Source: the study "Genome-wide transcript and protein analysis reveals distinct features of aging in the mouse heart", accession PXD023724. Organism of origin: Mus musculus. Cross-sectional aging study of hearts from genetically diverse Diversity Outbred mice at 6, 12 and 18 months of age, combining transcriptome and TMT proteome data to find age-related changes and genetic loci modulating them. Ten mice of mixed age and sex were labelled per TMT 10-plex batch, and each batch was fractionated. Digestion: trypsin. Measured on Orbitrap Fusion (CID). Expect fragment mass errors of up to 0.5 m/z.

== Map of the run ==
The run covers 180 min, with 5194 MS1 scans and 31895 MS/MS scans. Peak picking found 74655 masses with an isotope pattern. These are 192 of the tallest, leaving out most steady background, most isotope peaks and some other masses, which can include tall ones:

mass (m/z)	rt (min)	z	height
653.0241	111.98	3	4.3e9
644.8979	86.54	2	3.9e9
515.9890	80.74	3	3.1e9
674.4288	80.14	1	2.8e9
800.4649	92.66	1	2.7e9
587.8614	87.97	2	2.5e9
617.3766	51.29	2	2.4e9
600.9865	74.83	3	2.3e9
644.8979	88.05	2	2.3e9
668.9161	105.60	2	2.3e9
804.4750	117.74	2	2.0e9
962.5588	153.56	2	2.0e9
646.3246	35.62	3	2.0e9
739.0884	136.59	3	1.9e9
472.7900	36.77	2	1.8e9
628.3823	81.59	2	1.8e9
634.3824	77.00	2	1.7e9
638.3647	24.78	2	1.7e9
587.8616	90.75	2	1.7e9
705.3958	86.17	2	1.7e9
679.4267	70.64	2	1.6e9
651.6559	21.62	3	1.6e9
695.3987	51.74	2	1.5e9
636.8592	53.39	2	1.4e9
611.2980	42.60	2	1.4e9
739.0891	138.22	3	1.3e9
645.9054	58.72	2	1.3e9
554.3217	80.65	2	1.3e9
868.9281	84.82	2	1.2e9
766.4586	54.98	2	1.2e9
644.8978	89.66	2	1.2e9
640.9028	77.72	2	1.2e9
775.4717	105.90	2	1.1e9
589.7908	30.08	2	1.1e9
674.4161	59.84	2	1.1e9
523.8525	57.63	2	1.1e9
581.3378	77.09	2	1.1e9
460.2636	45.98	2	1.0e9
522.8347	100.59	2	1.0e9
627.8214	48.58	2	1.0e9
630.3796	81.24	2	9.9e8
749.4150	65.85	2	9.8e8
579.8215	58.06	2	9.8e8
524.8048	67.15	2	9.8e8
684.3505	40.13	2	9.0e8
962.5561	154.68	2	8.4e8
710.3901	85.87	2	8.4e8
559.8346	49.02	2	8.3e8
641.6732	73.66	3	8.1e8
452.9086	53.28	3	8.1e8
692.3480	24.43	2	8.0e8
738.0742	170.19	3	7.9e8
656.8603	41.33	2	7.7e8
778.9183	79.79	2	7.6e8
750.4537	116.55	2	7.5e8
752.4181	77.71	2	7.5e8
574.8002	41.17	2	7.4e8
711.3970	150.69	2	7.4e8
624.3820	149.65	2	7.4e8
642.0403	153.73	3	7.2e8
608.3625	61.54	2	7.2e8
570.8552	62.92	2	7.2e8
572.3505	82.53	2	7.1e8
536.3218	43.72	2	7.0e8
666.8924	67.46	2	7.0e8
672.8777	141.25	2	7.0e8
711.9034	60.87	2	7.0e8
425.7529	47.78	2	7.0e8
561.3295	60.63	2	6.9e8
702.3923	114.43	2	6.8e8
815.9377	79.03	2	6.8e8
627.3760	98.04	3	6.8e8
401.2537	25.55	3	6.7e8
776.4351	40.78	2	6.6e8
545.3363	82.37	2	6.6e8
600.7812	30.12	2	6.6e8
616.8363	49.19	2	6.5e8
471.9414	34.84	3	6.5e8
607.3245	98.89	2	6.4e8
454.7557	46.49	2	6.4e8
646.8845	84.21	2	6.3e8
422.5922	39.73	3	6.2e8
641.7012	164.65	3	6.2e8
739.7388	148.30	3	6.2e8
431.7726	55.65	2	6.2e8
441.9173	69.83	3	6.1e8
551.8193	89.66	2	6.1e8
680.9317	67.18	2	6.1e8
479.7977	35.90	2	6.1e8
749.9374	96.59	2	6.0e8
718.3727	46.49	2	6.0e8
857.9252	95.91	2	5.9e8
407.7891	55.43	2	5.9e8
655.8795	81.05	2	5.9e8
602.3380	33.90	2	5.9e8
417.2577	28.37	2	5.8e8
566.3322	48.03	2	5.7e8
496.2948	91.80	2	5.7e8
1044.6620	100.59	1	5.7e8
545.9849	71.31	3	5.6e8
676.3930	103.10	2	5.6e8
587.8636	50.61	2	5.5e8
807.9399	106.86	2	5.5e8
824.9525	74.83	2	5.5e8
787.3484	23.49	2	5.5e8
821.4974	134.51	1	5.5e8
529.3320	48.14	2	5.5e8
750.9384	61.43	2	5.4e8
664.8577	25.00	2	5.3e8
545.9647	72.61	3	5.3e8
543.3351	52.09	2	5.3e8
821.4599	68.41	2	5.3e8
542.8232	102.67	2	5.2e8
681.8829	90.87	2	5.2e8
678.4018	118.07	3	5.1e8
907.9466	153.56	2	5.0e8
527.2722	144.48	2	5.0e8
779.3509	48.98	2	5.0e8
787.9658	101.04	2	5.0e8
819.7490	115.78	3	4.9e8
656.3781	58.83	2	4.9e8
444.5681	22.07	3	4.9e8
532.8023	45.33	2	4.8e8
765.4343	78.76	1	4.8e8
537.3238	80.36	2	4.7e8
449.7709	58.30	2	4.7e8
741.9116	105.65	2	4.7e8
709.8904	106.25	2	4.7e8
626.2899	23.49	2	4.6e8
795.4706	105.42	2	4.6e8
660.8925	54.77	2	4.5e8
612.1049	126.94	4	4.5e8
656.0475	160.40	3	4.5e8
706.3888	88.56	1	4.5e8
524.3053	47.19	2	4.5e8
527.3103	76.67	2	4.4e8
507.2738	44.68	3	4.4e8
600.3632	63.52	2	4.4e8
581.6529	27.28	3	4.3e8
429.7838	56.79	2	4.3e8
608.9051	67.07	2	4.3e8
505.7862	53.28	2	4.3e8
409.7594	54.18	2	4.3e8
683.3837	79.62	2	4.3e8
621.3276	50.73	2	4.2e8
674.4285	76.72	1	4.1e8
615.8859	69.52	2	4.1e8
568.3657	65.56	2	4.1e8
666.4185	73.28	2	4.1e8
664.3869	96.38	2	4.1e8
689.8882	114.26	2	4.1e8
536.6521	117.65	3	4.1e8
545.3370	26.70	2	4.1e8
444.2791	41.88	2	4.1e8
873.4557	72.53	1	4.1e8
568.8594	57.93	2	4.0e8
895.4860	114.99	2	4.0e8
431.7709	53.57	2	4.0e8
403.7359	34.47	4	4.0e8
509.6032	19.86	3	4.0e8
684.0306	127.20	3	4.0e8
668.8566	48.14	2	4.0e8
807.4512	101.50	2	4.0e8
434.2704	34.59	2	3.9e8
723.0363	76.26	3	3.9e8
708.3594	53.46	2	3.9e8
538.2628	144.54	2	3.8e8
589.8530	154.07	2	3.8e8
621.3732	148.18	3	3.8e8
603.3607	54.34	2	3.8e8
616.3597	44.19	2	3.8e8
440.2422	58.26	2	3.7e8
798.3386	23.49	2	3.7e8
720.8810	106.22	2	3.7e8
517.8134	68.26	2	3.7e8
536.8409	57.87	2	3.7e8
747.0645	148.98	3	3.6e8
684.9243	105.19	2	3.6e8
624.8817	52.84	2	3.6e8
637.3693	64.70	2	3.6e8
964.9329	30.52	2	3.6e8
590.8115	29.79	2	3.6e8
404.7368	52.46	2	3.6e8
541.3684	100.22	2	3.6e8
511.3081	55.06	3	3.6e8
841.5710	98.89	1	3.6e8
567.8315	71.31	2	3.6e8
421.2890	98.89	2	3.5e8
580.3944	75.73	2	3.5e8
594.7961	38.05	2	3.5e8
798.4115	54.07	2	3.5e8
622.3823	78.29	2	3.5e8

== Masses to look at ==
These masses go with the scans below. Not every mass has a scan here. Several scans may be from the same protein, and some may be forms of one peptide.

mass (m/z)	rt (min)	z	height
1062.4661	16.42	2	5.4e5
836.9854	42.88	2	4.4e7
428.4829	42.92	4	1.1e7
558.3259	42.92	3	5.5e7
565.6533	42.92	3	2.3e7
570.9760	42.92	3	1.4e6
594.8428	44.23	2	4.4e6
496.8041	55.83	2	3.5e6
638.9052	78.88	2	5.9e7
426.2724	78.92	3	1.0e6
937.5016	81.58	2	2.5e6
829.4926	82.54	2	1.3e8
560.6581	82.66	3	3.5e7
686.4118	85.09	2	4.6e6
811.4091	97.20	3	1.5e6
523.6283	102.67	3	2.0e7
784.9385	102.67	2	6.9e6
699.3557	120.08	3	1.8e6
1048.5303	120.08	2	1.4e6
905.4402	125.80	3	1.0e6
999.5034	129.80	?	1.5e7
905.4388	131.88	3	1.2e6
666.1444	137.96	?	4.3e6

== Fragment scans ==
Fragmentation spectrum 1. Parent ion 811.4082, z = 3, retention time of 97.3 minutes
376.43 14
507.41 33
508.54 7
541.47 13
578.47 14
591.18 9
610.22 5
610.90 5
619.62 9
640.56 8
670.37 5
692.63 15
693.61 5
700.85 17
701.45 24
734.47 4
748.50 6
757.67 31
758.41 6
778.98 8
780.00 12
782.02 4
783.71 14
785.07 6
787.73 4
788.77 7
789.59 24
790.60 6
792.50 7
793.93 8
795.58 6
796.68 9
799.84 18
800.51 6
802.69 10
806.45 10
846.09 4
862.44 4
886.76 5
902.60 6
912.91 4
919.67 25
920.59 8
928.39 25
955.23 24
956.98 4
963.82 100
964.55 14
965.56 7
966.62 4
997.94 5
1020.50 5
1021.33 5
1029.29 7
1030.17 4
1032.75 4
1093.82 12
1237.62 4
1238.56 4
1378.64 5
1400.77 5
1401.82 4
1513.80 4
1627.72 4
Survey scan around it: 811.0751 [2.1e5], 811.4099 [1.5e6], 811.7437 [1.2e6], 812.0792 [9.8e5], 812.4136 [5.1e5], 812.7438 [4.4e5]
Explained peaks: y1+ at 376.43, y2+ at 507.41, y3+ at 578.47, y4+ at 692.63, y5+ at 806.45, y6+ at 919.67, y7+ at 1032.75, y11++ at 734.47, b6+ at 965.56, b8++ at 591.18, b9+ at 1237.62, b9++ at 619.62, b10+ at 1400.77, b10++ at 700.85, b11+ at 1513.80, b11++ at 757.67, b14++ at 928.39, b15++ at 963.82, y6-NH3+ at 902.60, b11-H2O++ at 748.50, y12-H2O++ or y5-NH3+ at 789.59, y2+ M+1 at 508.54, y4+ M+1 at 693.61, y6+ M+1 at 920.59, b6+ M+1 at 966.62, b10+ M+1 at 1401.82
Candidate peptides:
1. [TMT6plex]-ENGC[Carbamidomethyl]FQQSGYLLNNAMK[TMT6plex] [0.99]

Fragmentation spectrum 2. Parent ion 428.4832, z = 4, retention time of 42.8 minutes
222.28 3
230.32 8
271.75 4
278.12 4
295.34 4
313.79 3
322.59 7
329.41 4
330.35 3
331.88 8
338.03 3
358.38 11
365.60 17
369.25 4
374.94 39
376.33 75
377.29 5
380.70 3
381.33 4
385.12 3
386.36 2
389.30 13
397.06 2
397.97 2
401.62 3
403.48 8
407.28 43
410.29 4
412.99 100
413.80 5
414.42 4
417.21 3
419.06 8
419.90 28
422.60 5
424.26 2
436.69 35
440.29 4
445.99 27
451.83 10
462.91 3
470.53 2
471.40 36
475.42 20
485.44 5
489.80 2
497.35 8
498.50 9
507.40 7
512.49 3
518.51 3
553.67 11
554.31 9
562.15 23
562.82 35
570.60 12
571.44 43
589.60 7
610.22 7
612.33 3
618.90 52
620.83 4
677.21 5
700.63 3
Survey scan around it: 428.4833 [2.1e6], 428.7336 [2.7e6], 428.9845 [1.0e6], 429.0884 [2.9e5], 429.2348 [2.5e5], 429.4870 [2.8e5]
Explained peaks: y1+ at 376.33, y2+ at 475.42, b2+ at 471.40, b3+ at 570.60, b6++ at 497.35, b8++ at 618.90, y6-H2O++ at 498.50, b1+ or y1-H2O+ at 358.38, y7++ or y3-H2O+ at 571.44, y1+ M+1 at 377.29
Candidate peptides:
1. [TMT6plex]-QLVQEQENVK[TMT6plex] with a calcium ion in place of two protons (+37.947 Da) (unlocalised) [0.90]

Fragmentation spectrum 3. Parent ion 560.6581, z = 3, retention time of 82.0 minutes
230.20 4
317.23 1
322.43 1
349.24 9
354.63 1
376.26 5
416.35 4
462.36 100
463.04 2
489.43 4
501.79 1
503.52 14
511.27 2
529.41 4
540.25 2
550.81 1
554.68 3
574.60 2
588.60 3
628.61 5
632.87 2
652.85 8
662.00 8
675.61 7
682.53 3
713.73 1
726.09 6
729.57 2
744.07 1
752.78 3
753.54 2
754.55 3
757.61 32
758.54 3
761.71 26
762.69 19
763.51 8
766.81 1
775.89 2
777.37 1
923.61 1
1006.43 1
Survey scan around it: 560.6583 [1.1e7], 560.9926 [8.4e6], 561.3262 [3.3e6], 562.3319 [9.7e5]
Explained peaks: y1+ at 376.26, y4+ at 675.61, y6+ at 923.61, y6++ at 462.36, y9++ at 632.87, y10++ at 682.53, b2+ at 416.35, b3+ at 529.41, b4+ at 628.61, b5+ at 757.61, b7++ at 503.52, b9++ at 588.60, b10++ at 652.85, b5+ M+1 at 758.54
Candidate peptides:
1. [TMT6plex]-SVIVEPEGIEK[TMT6plex] + a sodium ion in place of a proton (+21.982 Da) (site open) [0.90]

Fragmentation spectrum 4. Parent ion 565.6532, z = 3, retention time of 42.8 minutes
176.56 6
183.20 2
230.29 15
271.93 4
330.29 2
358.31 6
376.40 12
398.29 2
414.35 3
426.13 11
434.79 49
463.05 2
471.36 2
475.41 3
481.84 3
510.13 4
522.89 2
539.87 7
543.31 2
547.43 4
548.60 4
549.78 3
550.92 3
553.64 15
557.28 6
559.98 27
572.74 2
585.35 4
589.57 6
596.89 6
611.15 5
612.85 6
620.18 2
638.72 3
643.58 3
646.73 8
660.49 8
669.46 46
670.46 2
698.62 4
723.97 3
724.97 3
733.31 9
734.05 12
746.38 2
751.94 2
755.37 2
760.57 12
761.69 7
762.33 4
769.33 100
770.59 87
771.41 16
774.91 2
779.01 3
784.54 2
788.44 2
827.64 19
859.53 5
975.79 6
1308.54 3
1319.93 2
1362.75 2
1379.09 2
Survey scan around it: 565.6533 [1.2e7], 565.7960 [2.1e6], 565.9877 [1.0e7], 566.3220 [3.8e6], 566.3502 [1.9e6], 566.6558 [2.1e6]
Relative to scan 2, this peptide measures about 15.97 Da lighter. Shared peaks include scan 2's b2+, y1+ and y2+. Moved by the same mass, divided by the ion's charge: scan 2's b8++ to 611.15.
Explained peaks: y1+ at 376.40, y2+ at 475.41, y3+ at 589.57, y5++ at 434.79, y8++ at 612.85, y9++ at 669.46, b1+ at 358.31, b2+ at 471.36, b4+ at 698.62, b5+ at 827.64, b5++ at 414.35, b8++ at 611.15, y5-H2O++ at 426.13, b3-NH3+ or b7++ at 553.64, parent-H2O+++ at 559.98
Candidate peptides:
1. [TMT6plex]-QLVQEQENVK[TMT6plex] with a sodium ion in place of a proton (+21.982 Da) (unlocalised) [0.90]

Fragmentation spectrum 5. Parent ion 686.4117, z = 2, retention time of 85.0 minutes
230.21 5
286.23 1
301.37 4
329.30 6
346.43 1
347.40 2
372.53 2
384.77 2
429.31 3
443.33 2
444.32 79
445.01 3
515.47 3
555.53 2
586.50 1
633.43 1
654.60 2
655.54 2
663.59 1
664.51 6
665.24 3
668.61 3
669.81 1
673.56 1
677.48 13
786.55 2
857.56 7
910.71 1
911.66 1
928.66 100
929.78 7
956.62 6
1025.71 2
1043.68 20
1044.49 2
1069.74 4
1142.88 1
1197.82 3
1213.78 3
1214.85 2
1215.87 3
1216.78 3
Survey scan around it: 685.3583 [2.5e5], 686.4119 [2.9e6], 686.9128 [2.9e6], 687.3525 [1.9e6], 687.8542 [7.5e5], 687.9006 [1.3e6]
Explained peaks: y8++ at 429.31, y9+ at 928.66, y10+ at 1043.68, b1+ at 329.30, b2+ at 444.32, b6+ at 786.55, b8+ at 956.62, b9+ at 1069.74, b10+ at 1197.82, b5-H2O+ at 655.54, a1+ at 301.37, parent-H2O++ at 677.48, y9+ M+1 at 929.78, y10+ M+1 at 1044.49
Candidate peptides:
1. [TMT6plex]-VN[Deamidated]AGTLAVLQR [0.98]

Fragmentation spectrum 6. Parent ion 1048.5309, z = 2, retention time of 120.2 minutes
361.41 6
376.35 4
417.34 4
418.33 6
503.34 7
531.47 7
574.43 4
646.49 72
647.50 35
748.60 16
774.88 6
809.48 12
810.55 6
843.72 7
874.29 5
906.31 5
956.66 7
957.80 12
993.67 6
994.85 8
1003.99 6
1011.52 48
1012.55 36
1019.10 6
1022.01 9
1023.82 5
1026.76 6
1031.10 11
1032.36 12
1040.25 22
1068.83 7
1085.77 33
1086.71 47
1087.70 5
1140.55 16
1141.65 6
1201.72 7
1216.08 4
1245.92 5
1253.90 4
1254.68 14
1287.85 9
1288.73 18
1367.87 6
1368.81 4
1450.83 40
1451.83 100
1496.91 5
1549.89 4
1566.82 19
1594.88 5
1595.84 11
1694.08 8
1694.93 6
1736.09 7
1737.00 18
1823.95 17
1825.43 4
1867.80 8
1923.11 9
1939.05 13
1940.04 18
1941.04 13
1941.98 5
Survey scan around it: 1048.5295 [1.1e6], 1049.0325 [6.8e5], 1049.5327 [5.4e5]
Explained peaks: y7+ at 843.72, y8+ at 956.66, y9+ at 1085.77, y11+ at 1287.85, y12+ at 1450.83, b1+ at 361.41, b2+ at 418.33, b3+ at 531.47, b4+ at 646.49, b5+ at 809.48, b7+ at 1011.52, b8+ at 1140.55, b10+ at 1367.87, b12+ at 1594.88, b13+ at 1694.08, b7-H2O+ at 993.67, a3+ at 503.34, a12+ at 1566.82, b4+ M+1 at 647.50, b5+ M+1 at 810.55, b7+ M+1 at 1012.55, b8+ M+1 at 1141.65, b10+ M+1 at 1368.81, b13+ M+1 at 1694.93
Candidate peptides:
1. [TMT6plex]-MGLDYSDEINQVVEVR [0.99]

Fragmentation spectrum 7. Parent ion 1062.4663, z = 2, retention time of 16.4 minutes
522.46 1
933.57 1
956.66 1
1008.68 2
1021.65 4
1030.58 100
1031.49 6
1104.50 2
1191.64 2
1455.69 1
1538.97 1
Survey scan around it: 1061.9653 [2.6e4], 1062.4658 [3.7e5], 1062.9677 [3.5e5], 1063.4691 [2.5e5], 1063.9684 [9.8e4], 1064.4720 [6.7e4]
Explained peaks: y16+ at 1104.50, y19+ at 1455.69, b2+ at 522.46, y15-NH3+ at 1030.58, y15-NH3+ M+1 at 1031.49
Candidate peptides:
1. [TMT6plex]-YEM[Oxidation]TYSGGGGGGGGGGGGGTSR [0.60]

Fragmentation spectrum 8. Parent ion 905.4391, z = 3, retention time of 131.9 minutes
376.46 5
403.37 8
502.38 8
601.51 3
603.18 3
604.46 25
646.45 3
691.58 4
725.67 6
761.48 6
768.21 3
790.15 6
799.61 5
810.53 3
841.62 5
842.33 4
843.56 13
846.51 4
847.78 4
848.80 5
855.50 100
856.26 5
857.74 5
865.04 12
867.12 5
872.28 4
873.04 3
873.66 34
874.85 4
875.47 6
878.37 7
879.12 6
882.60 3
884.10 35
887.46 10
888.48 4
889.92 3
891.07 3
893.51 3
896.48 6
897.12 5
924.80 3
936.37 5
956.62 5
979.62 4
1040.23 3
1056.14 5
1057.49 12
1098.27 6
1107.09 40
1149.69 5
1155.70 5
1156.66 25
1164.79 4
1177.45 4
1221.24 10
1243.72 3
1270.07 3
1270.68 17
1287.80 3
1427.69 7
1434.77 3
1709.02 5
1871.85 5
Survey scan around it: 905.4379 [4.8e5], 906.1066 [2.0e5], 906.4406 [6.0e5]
Compared with scan 6, the neutral mass is about 618.25 Da heavier. Recurring here: that scan's y7+, y8+ and y11+. Moved by the same mass: scan 6's b1+ to 979.62 (b7+ here), b3+ to 1149.69 (b9+ here), b5+ to 1427.69 (b11+ here).
Explained peaks: y3+ at 403.37, y4+ at 502.38, y5+ at 601.51, y7+ at 843.56, y8+ at 956.62, y11+ at 1287.80, y18++ at 1056.14, b4+ at 604.46, b7+ at 979.62, b9+ at 1149.69, b11+ at 1427.69, b15+ at 1871.85, b17++ at 1057.49, b18++ at 1107.09, b19++ at 1156.66, b20++ at 1221.24, b18-H2O++ at 1098.27, b21++ or y11-NH3+ at 1270.68
Candidate peptides:
1. [TMT6plex]-AM[Oxidation]GVPM[Oxidation]MGLDYSDEINQVVEVR [0.65]
2. [TMT6plex]-AM[Oxidation]GVPMM[Oxidation]GLDYSDEINQVVEVR [0.35]

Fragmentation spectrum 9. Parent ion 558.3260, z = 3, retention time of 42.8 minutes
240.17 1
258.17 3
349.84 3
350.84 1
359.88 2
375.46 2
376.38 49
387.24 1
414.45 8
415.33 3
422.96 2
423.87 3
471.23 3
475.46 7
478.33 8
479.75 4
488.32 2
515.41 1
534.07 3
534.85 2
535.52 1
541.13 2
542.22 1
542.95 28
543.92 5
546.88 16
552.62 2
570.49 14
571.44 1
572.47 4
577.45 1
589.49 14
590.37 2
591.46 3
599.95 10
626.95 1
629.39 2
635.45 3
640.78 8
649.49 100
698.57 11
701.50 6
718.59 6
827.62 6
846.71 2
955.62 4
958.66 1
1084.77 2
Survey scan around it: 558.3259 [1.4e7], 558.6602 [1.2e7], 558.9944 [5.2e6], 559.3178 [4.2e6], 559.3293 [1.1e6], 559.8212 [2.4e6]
Compared with scan 4, the neutral mass is about 21.98 Da lighter. Recurring here: that scan's b4+, b5+, b5++, y1+, y2+ and y3+. Moved by the same mass, divided by the ion's charge: scan 4's b8++ to 599.95, y5++ to 423.87.
Explained peaks: y1+ at 376.38, y2+ at 475.46, y3+ at 589.49, y4+ at 718.59, y5++ at 423.87, b3+ at 570.49, b4+ at 698.57, b4++ at 349.84, b5+ at 827.62, b5++ at 414.45, b6+ at 955.62, b6++ at 478.33, b7++ at 542.95, b8++ at 599.95, b9++ at 649.49, y3-NH3+ at 572.47, y4-NH3+ at 701.50, b7-H2O++ at 534.07, y3+ M+1 at 590.37
Candidate peptides:
1. [TMT6plex]-QLVQEQENVK[TMT6plex] [0.99]

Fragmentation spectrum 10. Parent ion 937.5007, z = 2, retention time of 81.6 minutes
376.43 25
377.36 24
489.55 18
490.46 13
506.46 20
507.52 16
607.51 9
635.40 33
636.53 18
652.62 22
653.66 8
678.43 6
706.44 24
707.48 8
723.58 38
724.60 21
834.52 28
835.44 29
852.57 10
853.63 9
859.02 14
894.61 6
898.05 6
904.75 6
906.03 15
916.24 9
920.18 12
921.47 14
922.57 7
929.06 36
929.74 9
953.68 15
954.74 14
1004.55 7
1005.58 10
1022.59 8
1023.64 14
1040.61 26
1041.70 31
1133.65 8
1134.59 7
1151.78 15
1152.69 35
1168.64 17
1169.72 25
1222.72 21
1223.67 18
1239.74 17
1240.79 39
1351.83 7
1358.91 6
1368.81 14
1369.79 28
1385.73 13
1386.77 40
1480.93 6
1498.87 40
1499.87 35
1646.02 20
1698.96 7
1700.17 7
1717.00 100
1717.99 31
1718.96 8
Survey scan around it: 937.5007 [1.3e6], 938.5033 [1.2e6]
Explained peaks: y1+ at 376.43, y2+ at 489.55, y3+ at 652.62, y4+ at 723.58, y5+ at 852.57, y6+ at 953.68, y7+ at 1040.61, y8+ at 1168.64, y9+ at 1239.74, y10+ at 1368.81, b1+ at 377.36, b2+ at 506.46, b3+ at 635.40, b4+ at 706.44, b5+ at 834.52, b6+ at 921.47, b7+ at 1022.59, b9+ at 1222.72, b10+ at 1385.73, b11+ at 1498.87, y7-NH3+ at 1023.64, y10-NH3+ at 1351.83, b7-H2O+ at 1004.55, b7-NH3+ at 1005.58, b8-H2O+ at 1133.65, a3+ at 607.51, a4+ at 678.43, b8+ or y8-NH3+ at 1151.78, b3+ M+1 at 636.53, y3+ M+1 at 653.66, b4+ M+1 at 707.48, y4+ M+1 at 724.60, b6+ M+1 at 922.57, b9+ M+1 at 1223.67, b11+ M+1 at 1499.87
Candidate peptides:
1. [TMT6plex]-FEEAQSTEAYLK[TMT6plex] [0.99]

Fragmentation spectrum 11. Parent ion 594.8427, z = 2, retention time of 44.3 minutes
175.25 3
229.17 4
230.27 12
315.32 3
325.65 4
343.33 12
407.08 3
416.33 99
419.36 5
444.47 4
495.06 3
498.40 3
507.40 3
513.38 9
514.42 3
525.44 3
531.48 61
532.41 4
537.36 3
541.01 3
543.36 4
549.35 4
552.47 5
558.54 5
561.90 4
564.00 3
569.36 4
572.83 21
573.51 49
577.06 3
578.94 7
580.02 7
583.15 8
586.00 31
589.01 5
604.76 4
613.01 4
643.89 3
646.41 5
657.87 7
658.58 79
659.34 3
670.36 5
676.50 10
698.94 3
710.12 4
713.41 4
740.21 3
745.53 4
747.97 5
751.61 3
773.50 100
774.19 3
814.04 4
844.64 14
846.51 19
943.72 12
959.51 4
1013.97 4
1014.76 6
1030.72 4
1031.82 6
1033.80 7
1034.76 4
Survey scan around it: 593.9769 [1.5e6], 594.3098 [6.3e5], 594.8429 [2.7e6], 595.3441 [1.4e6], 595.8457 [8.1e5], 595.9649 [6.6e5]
Explained peaks: y1+ at 175.25, y4+ at 416.33, y5+ at 531.48, y6+ at 646.41, y7+ at 745.53, y8+ at 846.51, b1+ at 343.33, b2+ at 444.47, b4+ at 658.58, b5+ at 773.50, b6+ at 844.64, b7+ at 943.72, b8+ at 1014.76, y5-H2O+ at 513.38, b3-H2O+ at 525.44, parent-H2O++ at 586.00, y5+ M+1 at 532.41
Candidate peptides:
1. [TMT6plex]-LTVDN[Deamidated]AVAR [0.99]

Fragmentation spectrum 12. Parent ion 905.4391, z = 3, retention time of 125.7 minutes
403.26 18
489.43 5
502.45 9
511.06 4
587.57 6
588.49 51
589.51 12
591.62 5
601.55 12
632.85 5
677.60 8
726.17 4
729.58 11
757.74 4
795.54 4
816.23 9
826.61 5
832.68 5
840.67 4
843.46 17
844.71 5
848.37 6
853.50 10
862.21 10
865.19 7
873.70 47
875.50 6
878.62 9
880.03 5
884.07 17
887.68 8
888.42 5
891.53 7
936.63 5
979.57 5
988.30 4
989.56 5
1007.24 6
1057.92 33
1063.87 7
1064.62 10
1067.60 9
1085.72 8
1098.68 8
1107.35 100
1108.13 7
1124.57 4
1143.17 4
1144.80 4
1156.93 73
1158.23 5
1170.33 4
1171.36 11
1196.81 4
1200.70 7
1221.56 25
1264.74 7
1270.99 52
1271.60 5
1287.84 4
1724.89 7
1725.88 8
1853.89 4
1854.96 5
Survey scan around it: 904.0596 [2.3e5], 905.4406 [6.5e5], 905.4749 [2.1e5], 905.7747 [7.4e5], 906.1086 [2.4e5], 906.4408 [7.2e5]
Relative to scan 6, this peptide measures about 618.25 Da heavier. Shared peaks include scan 6's y7+, y9+ and y11+. Shifted by that mass: that scan's b1+ to 979.57 (b7+ here), b4+ to 1264.74 (b10+ here).
Explained peaks: y3+ at 403.26, y4+ at 502.45, y5+ at 601.55, y6+ at 729.58, y7+ at 843.46, y9+ at 1085.72, y10+ at 1200.70, y11+ at 1287.84, y12++ at 726.17, b3+ at 489.43, b4+ at 588.49, b6+ at 832.68, b7+ at 979.57, b10+ at 1264.74, b14++ at 880.03, b15++ at 936.63, b17++ at 1057.92, b18++ at 1107.35, b19++ at 1156.93, b20++ at 1221.56, b21++ at 1270.99, y7-NH3+ at 826.61, b15-H2O+ at 1853.89, b4+ M+1 at 589.51, b15-H2O+ M+1 at 1854.96
Candidate peptides:
1. [TMT6plex]-AMGVPM[Oxidation]M[Oxidation]GLDYSDEINQVVEVR [0.90]

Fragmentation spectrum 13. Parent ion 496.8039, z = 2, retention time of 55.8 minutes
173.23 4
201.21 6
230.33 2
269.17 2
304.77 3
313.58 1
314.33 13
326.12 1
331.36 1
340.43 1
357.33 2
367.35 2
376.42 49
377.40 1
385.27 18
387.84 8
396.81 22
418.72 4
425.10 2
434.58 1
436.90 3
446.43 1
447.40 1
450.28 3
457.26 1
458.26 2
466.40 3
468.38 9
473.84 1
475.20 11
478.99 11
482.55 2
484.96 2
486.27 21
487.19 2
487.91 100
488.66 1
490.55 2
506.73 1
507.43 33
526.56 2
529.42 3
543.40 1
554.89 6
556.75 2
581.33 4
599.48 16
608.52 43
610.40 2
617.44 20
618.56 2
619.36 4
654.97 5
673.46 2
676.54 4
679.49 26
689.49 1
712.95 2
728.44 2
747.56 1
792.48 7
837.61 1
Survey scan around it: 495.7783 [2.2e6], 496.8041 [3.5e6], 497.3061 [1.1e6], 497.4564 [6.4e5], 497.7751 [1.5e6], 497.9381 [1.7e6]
Explained peaks: y1+ at 376.42, y2+ at 507.43, y3+ at 608.52, y4+ at 679.49, y5+ at 792.48, y5++ at 396.81, b2+ at 201.21, b3+ at 314.33, b4+ at 385.27, b5+ at 486.27, b6+ at 617.44, y5-H2O++ at 387.84, b5-H2O+ at 468.38, b6-H2O+ at 599.48, a2+ at 173.23, a4+ at 357.33, parent-H2O++ at 487.91, y1+ M+1 at 377.40, b5+ M+1 at 487.19, b6+ M+1 at 618.56
Candidate peptides:
1. SLLATMK[TMT6plex] [0.98]

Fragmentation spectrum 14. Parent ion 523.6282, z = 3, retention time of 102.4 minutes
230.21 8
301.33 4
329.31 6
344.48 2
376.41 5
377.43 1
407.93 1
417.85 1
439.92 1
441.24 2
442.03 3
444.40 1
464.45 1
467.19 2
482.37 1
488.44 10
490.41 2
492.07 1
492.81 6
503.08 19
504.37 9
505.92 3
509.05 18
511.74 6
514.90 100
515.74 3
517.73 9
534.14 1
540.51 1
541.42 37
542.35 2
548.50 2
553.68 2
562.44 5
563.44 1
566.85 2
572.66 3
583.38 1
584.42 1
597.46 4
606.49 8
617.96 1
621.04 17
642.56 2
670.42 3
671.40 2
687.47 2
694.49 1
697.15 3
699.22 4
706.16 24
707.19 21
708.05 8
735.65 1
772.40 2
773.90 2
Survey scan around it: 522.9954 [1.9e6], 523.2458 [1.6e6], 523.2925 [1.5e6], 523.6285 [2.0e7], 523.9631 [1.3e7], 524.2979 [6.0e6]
Explained peaks: y1+ at 376.41, y2+ at 562.44, y6++ at 514.90, y7++ at 572.66, y8++ at 621.04, b1+ at 329.31, b3+ at 541.42, b7++ at 504.37, b8++ at 597.46, a1+ at 301.33, parent-H2O+++ at 517.73, y1+ M+1 at 377.43, b3+ M+1 at 542.35, y2+ M+1 at 563.44
Candidate peptides:
1. [TMT6plex]-VPDTITEWK[TMT6plex] with a sodium ion in place of a proton (+21.982 Da) (unlocalised) [0.90]

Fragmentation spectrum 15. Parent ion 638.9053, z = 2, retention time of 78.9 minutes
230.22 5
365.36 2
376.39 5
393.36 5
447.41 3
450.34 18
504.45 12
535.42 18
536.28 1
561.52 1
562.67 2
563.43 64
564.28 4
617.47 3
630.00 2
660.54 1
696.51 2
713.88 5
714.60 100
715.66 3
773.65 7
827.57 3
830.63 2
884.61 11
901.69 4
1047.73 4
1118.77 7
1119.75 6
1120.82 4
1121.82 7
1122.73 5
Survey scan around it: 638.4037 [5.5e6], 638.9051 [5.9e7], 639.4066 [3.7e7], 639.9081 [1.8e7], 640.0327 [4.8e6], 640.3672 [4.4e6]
Explained peaks: y1+ at 376.39, y2+ at 447.41, y3+ at 504.45, y4+ at 617.47, y5+ at 714.60, y6+ at 827.57, y7+ at 884.61, b1+ at 393.36, b2+ at 450.34, b3+ at 563.43, b4+ at 660.54, b5+ at 773.65, b6+ at 830.63, b7+ at 901.69, y5-H2O+ at 696.51, a1+ at 365.36, a3+ at 535.42, parent-H2O++ at 630.00, b3+ M+1 at 564.28, y5+ M+1 at 715.66
Candidate peptides:
1. [TMT6plex]-YGIPIGAK[TMT6plex] [0.99]

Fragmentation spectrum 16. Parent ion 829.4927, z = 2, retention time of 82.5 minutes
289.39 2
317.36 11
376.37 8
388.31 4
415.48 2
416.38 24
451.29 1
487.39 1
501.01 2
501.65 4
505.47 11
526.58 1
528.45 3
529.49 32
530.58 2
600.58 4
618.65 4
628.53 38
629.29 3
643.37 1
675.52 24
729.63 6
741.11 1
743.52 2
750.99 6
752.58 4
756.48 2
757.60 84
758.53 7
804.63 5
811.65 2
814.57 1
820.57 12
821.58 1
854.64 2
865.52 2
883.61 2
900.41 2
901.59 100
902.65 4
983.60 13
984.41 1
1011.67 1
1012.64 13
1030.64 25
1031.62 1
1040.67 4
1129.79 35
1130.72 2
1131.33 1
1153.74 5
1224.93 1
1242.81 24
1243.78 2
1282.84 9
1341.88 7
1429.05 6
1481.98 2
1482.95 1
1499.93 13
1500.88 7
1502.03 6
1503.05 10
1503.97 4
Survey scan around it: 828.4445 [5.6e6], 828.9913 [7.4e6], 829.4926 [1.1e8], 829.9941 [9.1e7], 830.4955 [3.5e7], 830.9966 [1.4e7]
Against scan 3, this peptide measures about 21.98 Da lighter. The peaks in common include that scan's b2+, b3+, b4+, b5+, y1+ and y4+. Shifted by that mass: that scan's y6+ to 901.59.
Explained peaks: y1+ at 376.37, y2+ at 505.47, y3+ at 618.65, y4+ at 675.52, y5+ at 804.63, y6+ at 901.59, y7+ at 1030.64, y8+ at 1129.79, y9+ at 1242.81, y10+ at 1341.88, b1+ at 317.36, b2+ at 416.38, b3+ at 529.49, b4+ at 628.53, b5+ at 757.60, b6+ at 854.64, b7+ at 983.60, b8+ at 1040.67, b9+ at 1153.74, b10+ at 1282.84, y6-H2O+ at 883.61, a1+ at 289.39, a2+ at 388.31, a5+ at 729.63, y7-H2O+ or a8+ at 1012.64, parent-H2O++ at 820.57, b3+ M+1 at 530.58, b5+ M+1 at 758.53, y6+ M+1 at 902.65, b7+ M+1 at 984.41, y7+ M+1 at 1031.62, y8+ M+1 at 1130.72, y9+ M+1 at 1243.78
Candidate peptides:
1. [TMT6plex]-SVIVEPEGIEK[TMT6plex] [0.99]

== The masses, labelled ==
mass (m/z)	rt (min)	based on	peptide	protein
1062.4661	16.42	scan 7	[TMT6plex]-YEM[Oxidation]TYSGGGGGGGGGGGGGTSR (uncertain)	Dsp, if the peptide is right
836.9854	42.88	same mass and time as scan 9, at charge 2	[TMT6plex]-QLVQEQENVK[TMT6plex]	Dsp
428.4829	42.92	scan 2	[TMT6plex]-QLVQEQENVK[TMT6plex] plus a calcium ion in place of two protons (+37.947 Da), site not determined	Dsp
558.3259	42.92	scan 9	[TMT6plex]-QLVQEQENVK[TMT6plex]	Dsp
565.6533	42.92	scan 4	[TMT6plex]-QLVQEQENVK[TMT6plex] + a sodium ion in place of a proton (+21.982 Da) (site open)	Dsp
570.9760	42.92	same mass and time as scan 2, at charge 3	[TMT6plex]-QLVQEQENVK[TMT6plex] + a calcium ion in place of two protons (+37.947 Da) (site open)	Dsp
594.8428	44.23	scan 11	[TMT6plex]-LTVDN[Deamidated]AVAR	Dsp
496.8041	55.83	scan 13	SLLATMK[TMT6plex]	Dsp
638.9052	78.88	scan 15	[TMT6plex]-YGIPIGAK[TMT6plex]	Vwa8
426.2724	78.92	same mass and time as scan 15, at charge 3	[TMT6plex]-YGIPIGAK[TMT6plex]	Vwa8
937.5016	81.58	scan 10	[TMT6plex]-FEEAQSTEAYLK[TMT6plex]	Dsp
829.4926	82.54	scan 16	[TMT6plex]-SVIVEPEGIEK[TMT6plex]	Pzp
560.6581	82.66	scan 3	[TMT6plex]-SVIVEPEGIEK[TMT6plex], carrying a sodium ion in place of a proton (+21.982 Da) at an undetermined site	Pzp
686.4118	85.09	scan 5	[TMT6plex]-VN[Deamidated]AGTLAVLQR	Vwa8
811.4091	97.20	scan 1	[TMT6plex]-ENGC[Carbamidomethyl]FQQSGYLLNNAMK[TMT6plex]	Pzp
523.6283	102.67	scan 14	[TMT6plex]-VPDTITEWK[TMT6plex] plus a sodium ion in place of a proton (+21.982 Da), site not determined	Pzp (or a close relative)
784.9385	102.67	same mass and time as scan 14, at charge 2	[TMT6plex]-VPDTITEWK[TMT6plex] and a sodium ion in place of a proton (+21.982 Da), position not fixed by the fragments	Pzp (or a close relative)
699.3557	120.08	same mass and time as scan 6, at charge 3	[TMT6plex]-MGLDYSDEINQVVEVR	Pzp
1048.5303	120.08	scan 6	[TMT6plex]-MGLDYSDEINQVVEVR	Pzp
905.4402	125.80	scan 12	[TMT6plex]-AMGVPM[Oxidation]M[Oxidation]GLDYSDEINQVVEVR	Pzp
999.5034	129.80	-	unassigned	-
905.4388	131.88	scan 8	[TMT6plex]-AM[Oxidation]GVPM[Oxidation]MGLDYSDEINQVVEVR (site uncertain)	Pzp
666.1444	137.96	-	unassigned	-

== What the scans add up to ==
- Scans 1, 3, 6, 8, 12, 14 and 16: 5 peptides of Pregnancy zone protein (Pzp, Q61838). These scans cover residues 719-740, 770-778, 914-924 and 1089-1105 of its 1495 residues. 1 of the peptides could also come from a close relative.
- Scans 2, 4, 9, 10, 11 and 13: 4 peptides of Desmoplakin (Dsp, E9Q557). These scans cover residues 394-405, 835-841, 1679-1688 and 2079-2087 of its 2883 residues. Scan 7 may belong here too.
- Scans 5 and 15: 2 peptides of von Willebrand factor A domain-containing protein 8 (Vwa8, Q8CC88). These scans cover residues 518-528 and 1022-1029 of its 1905 residues.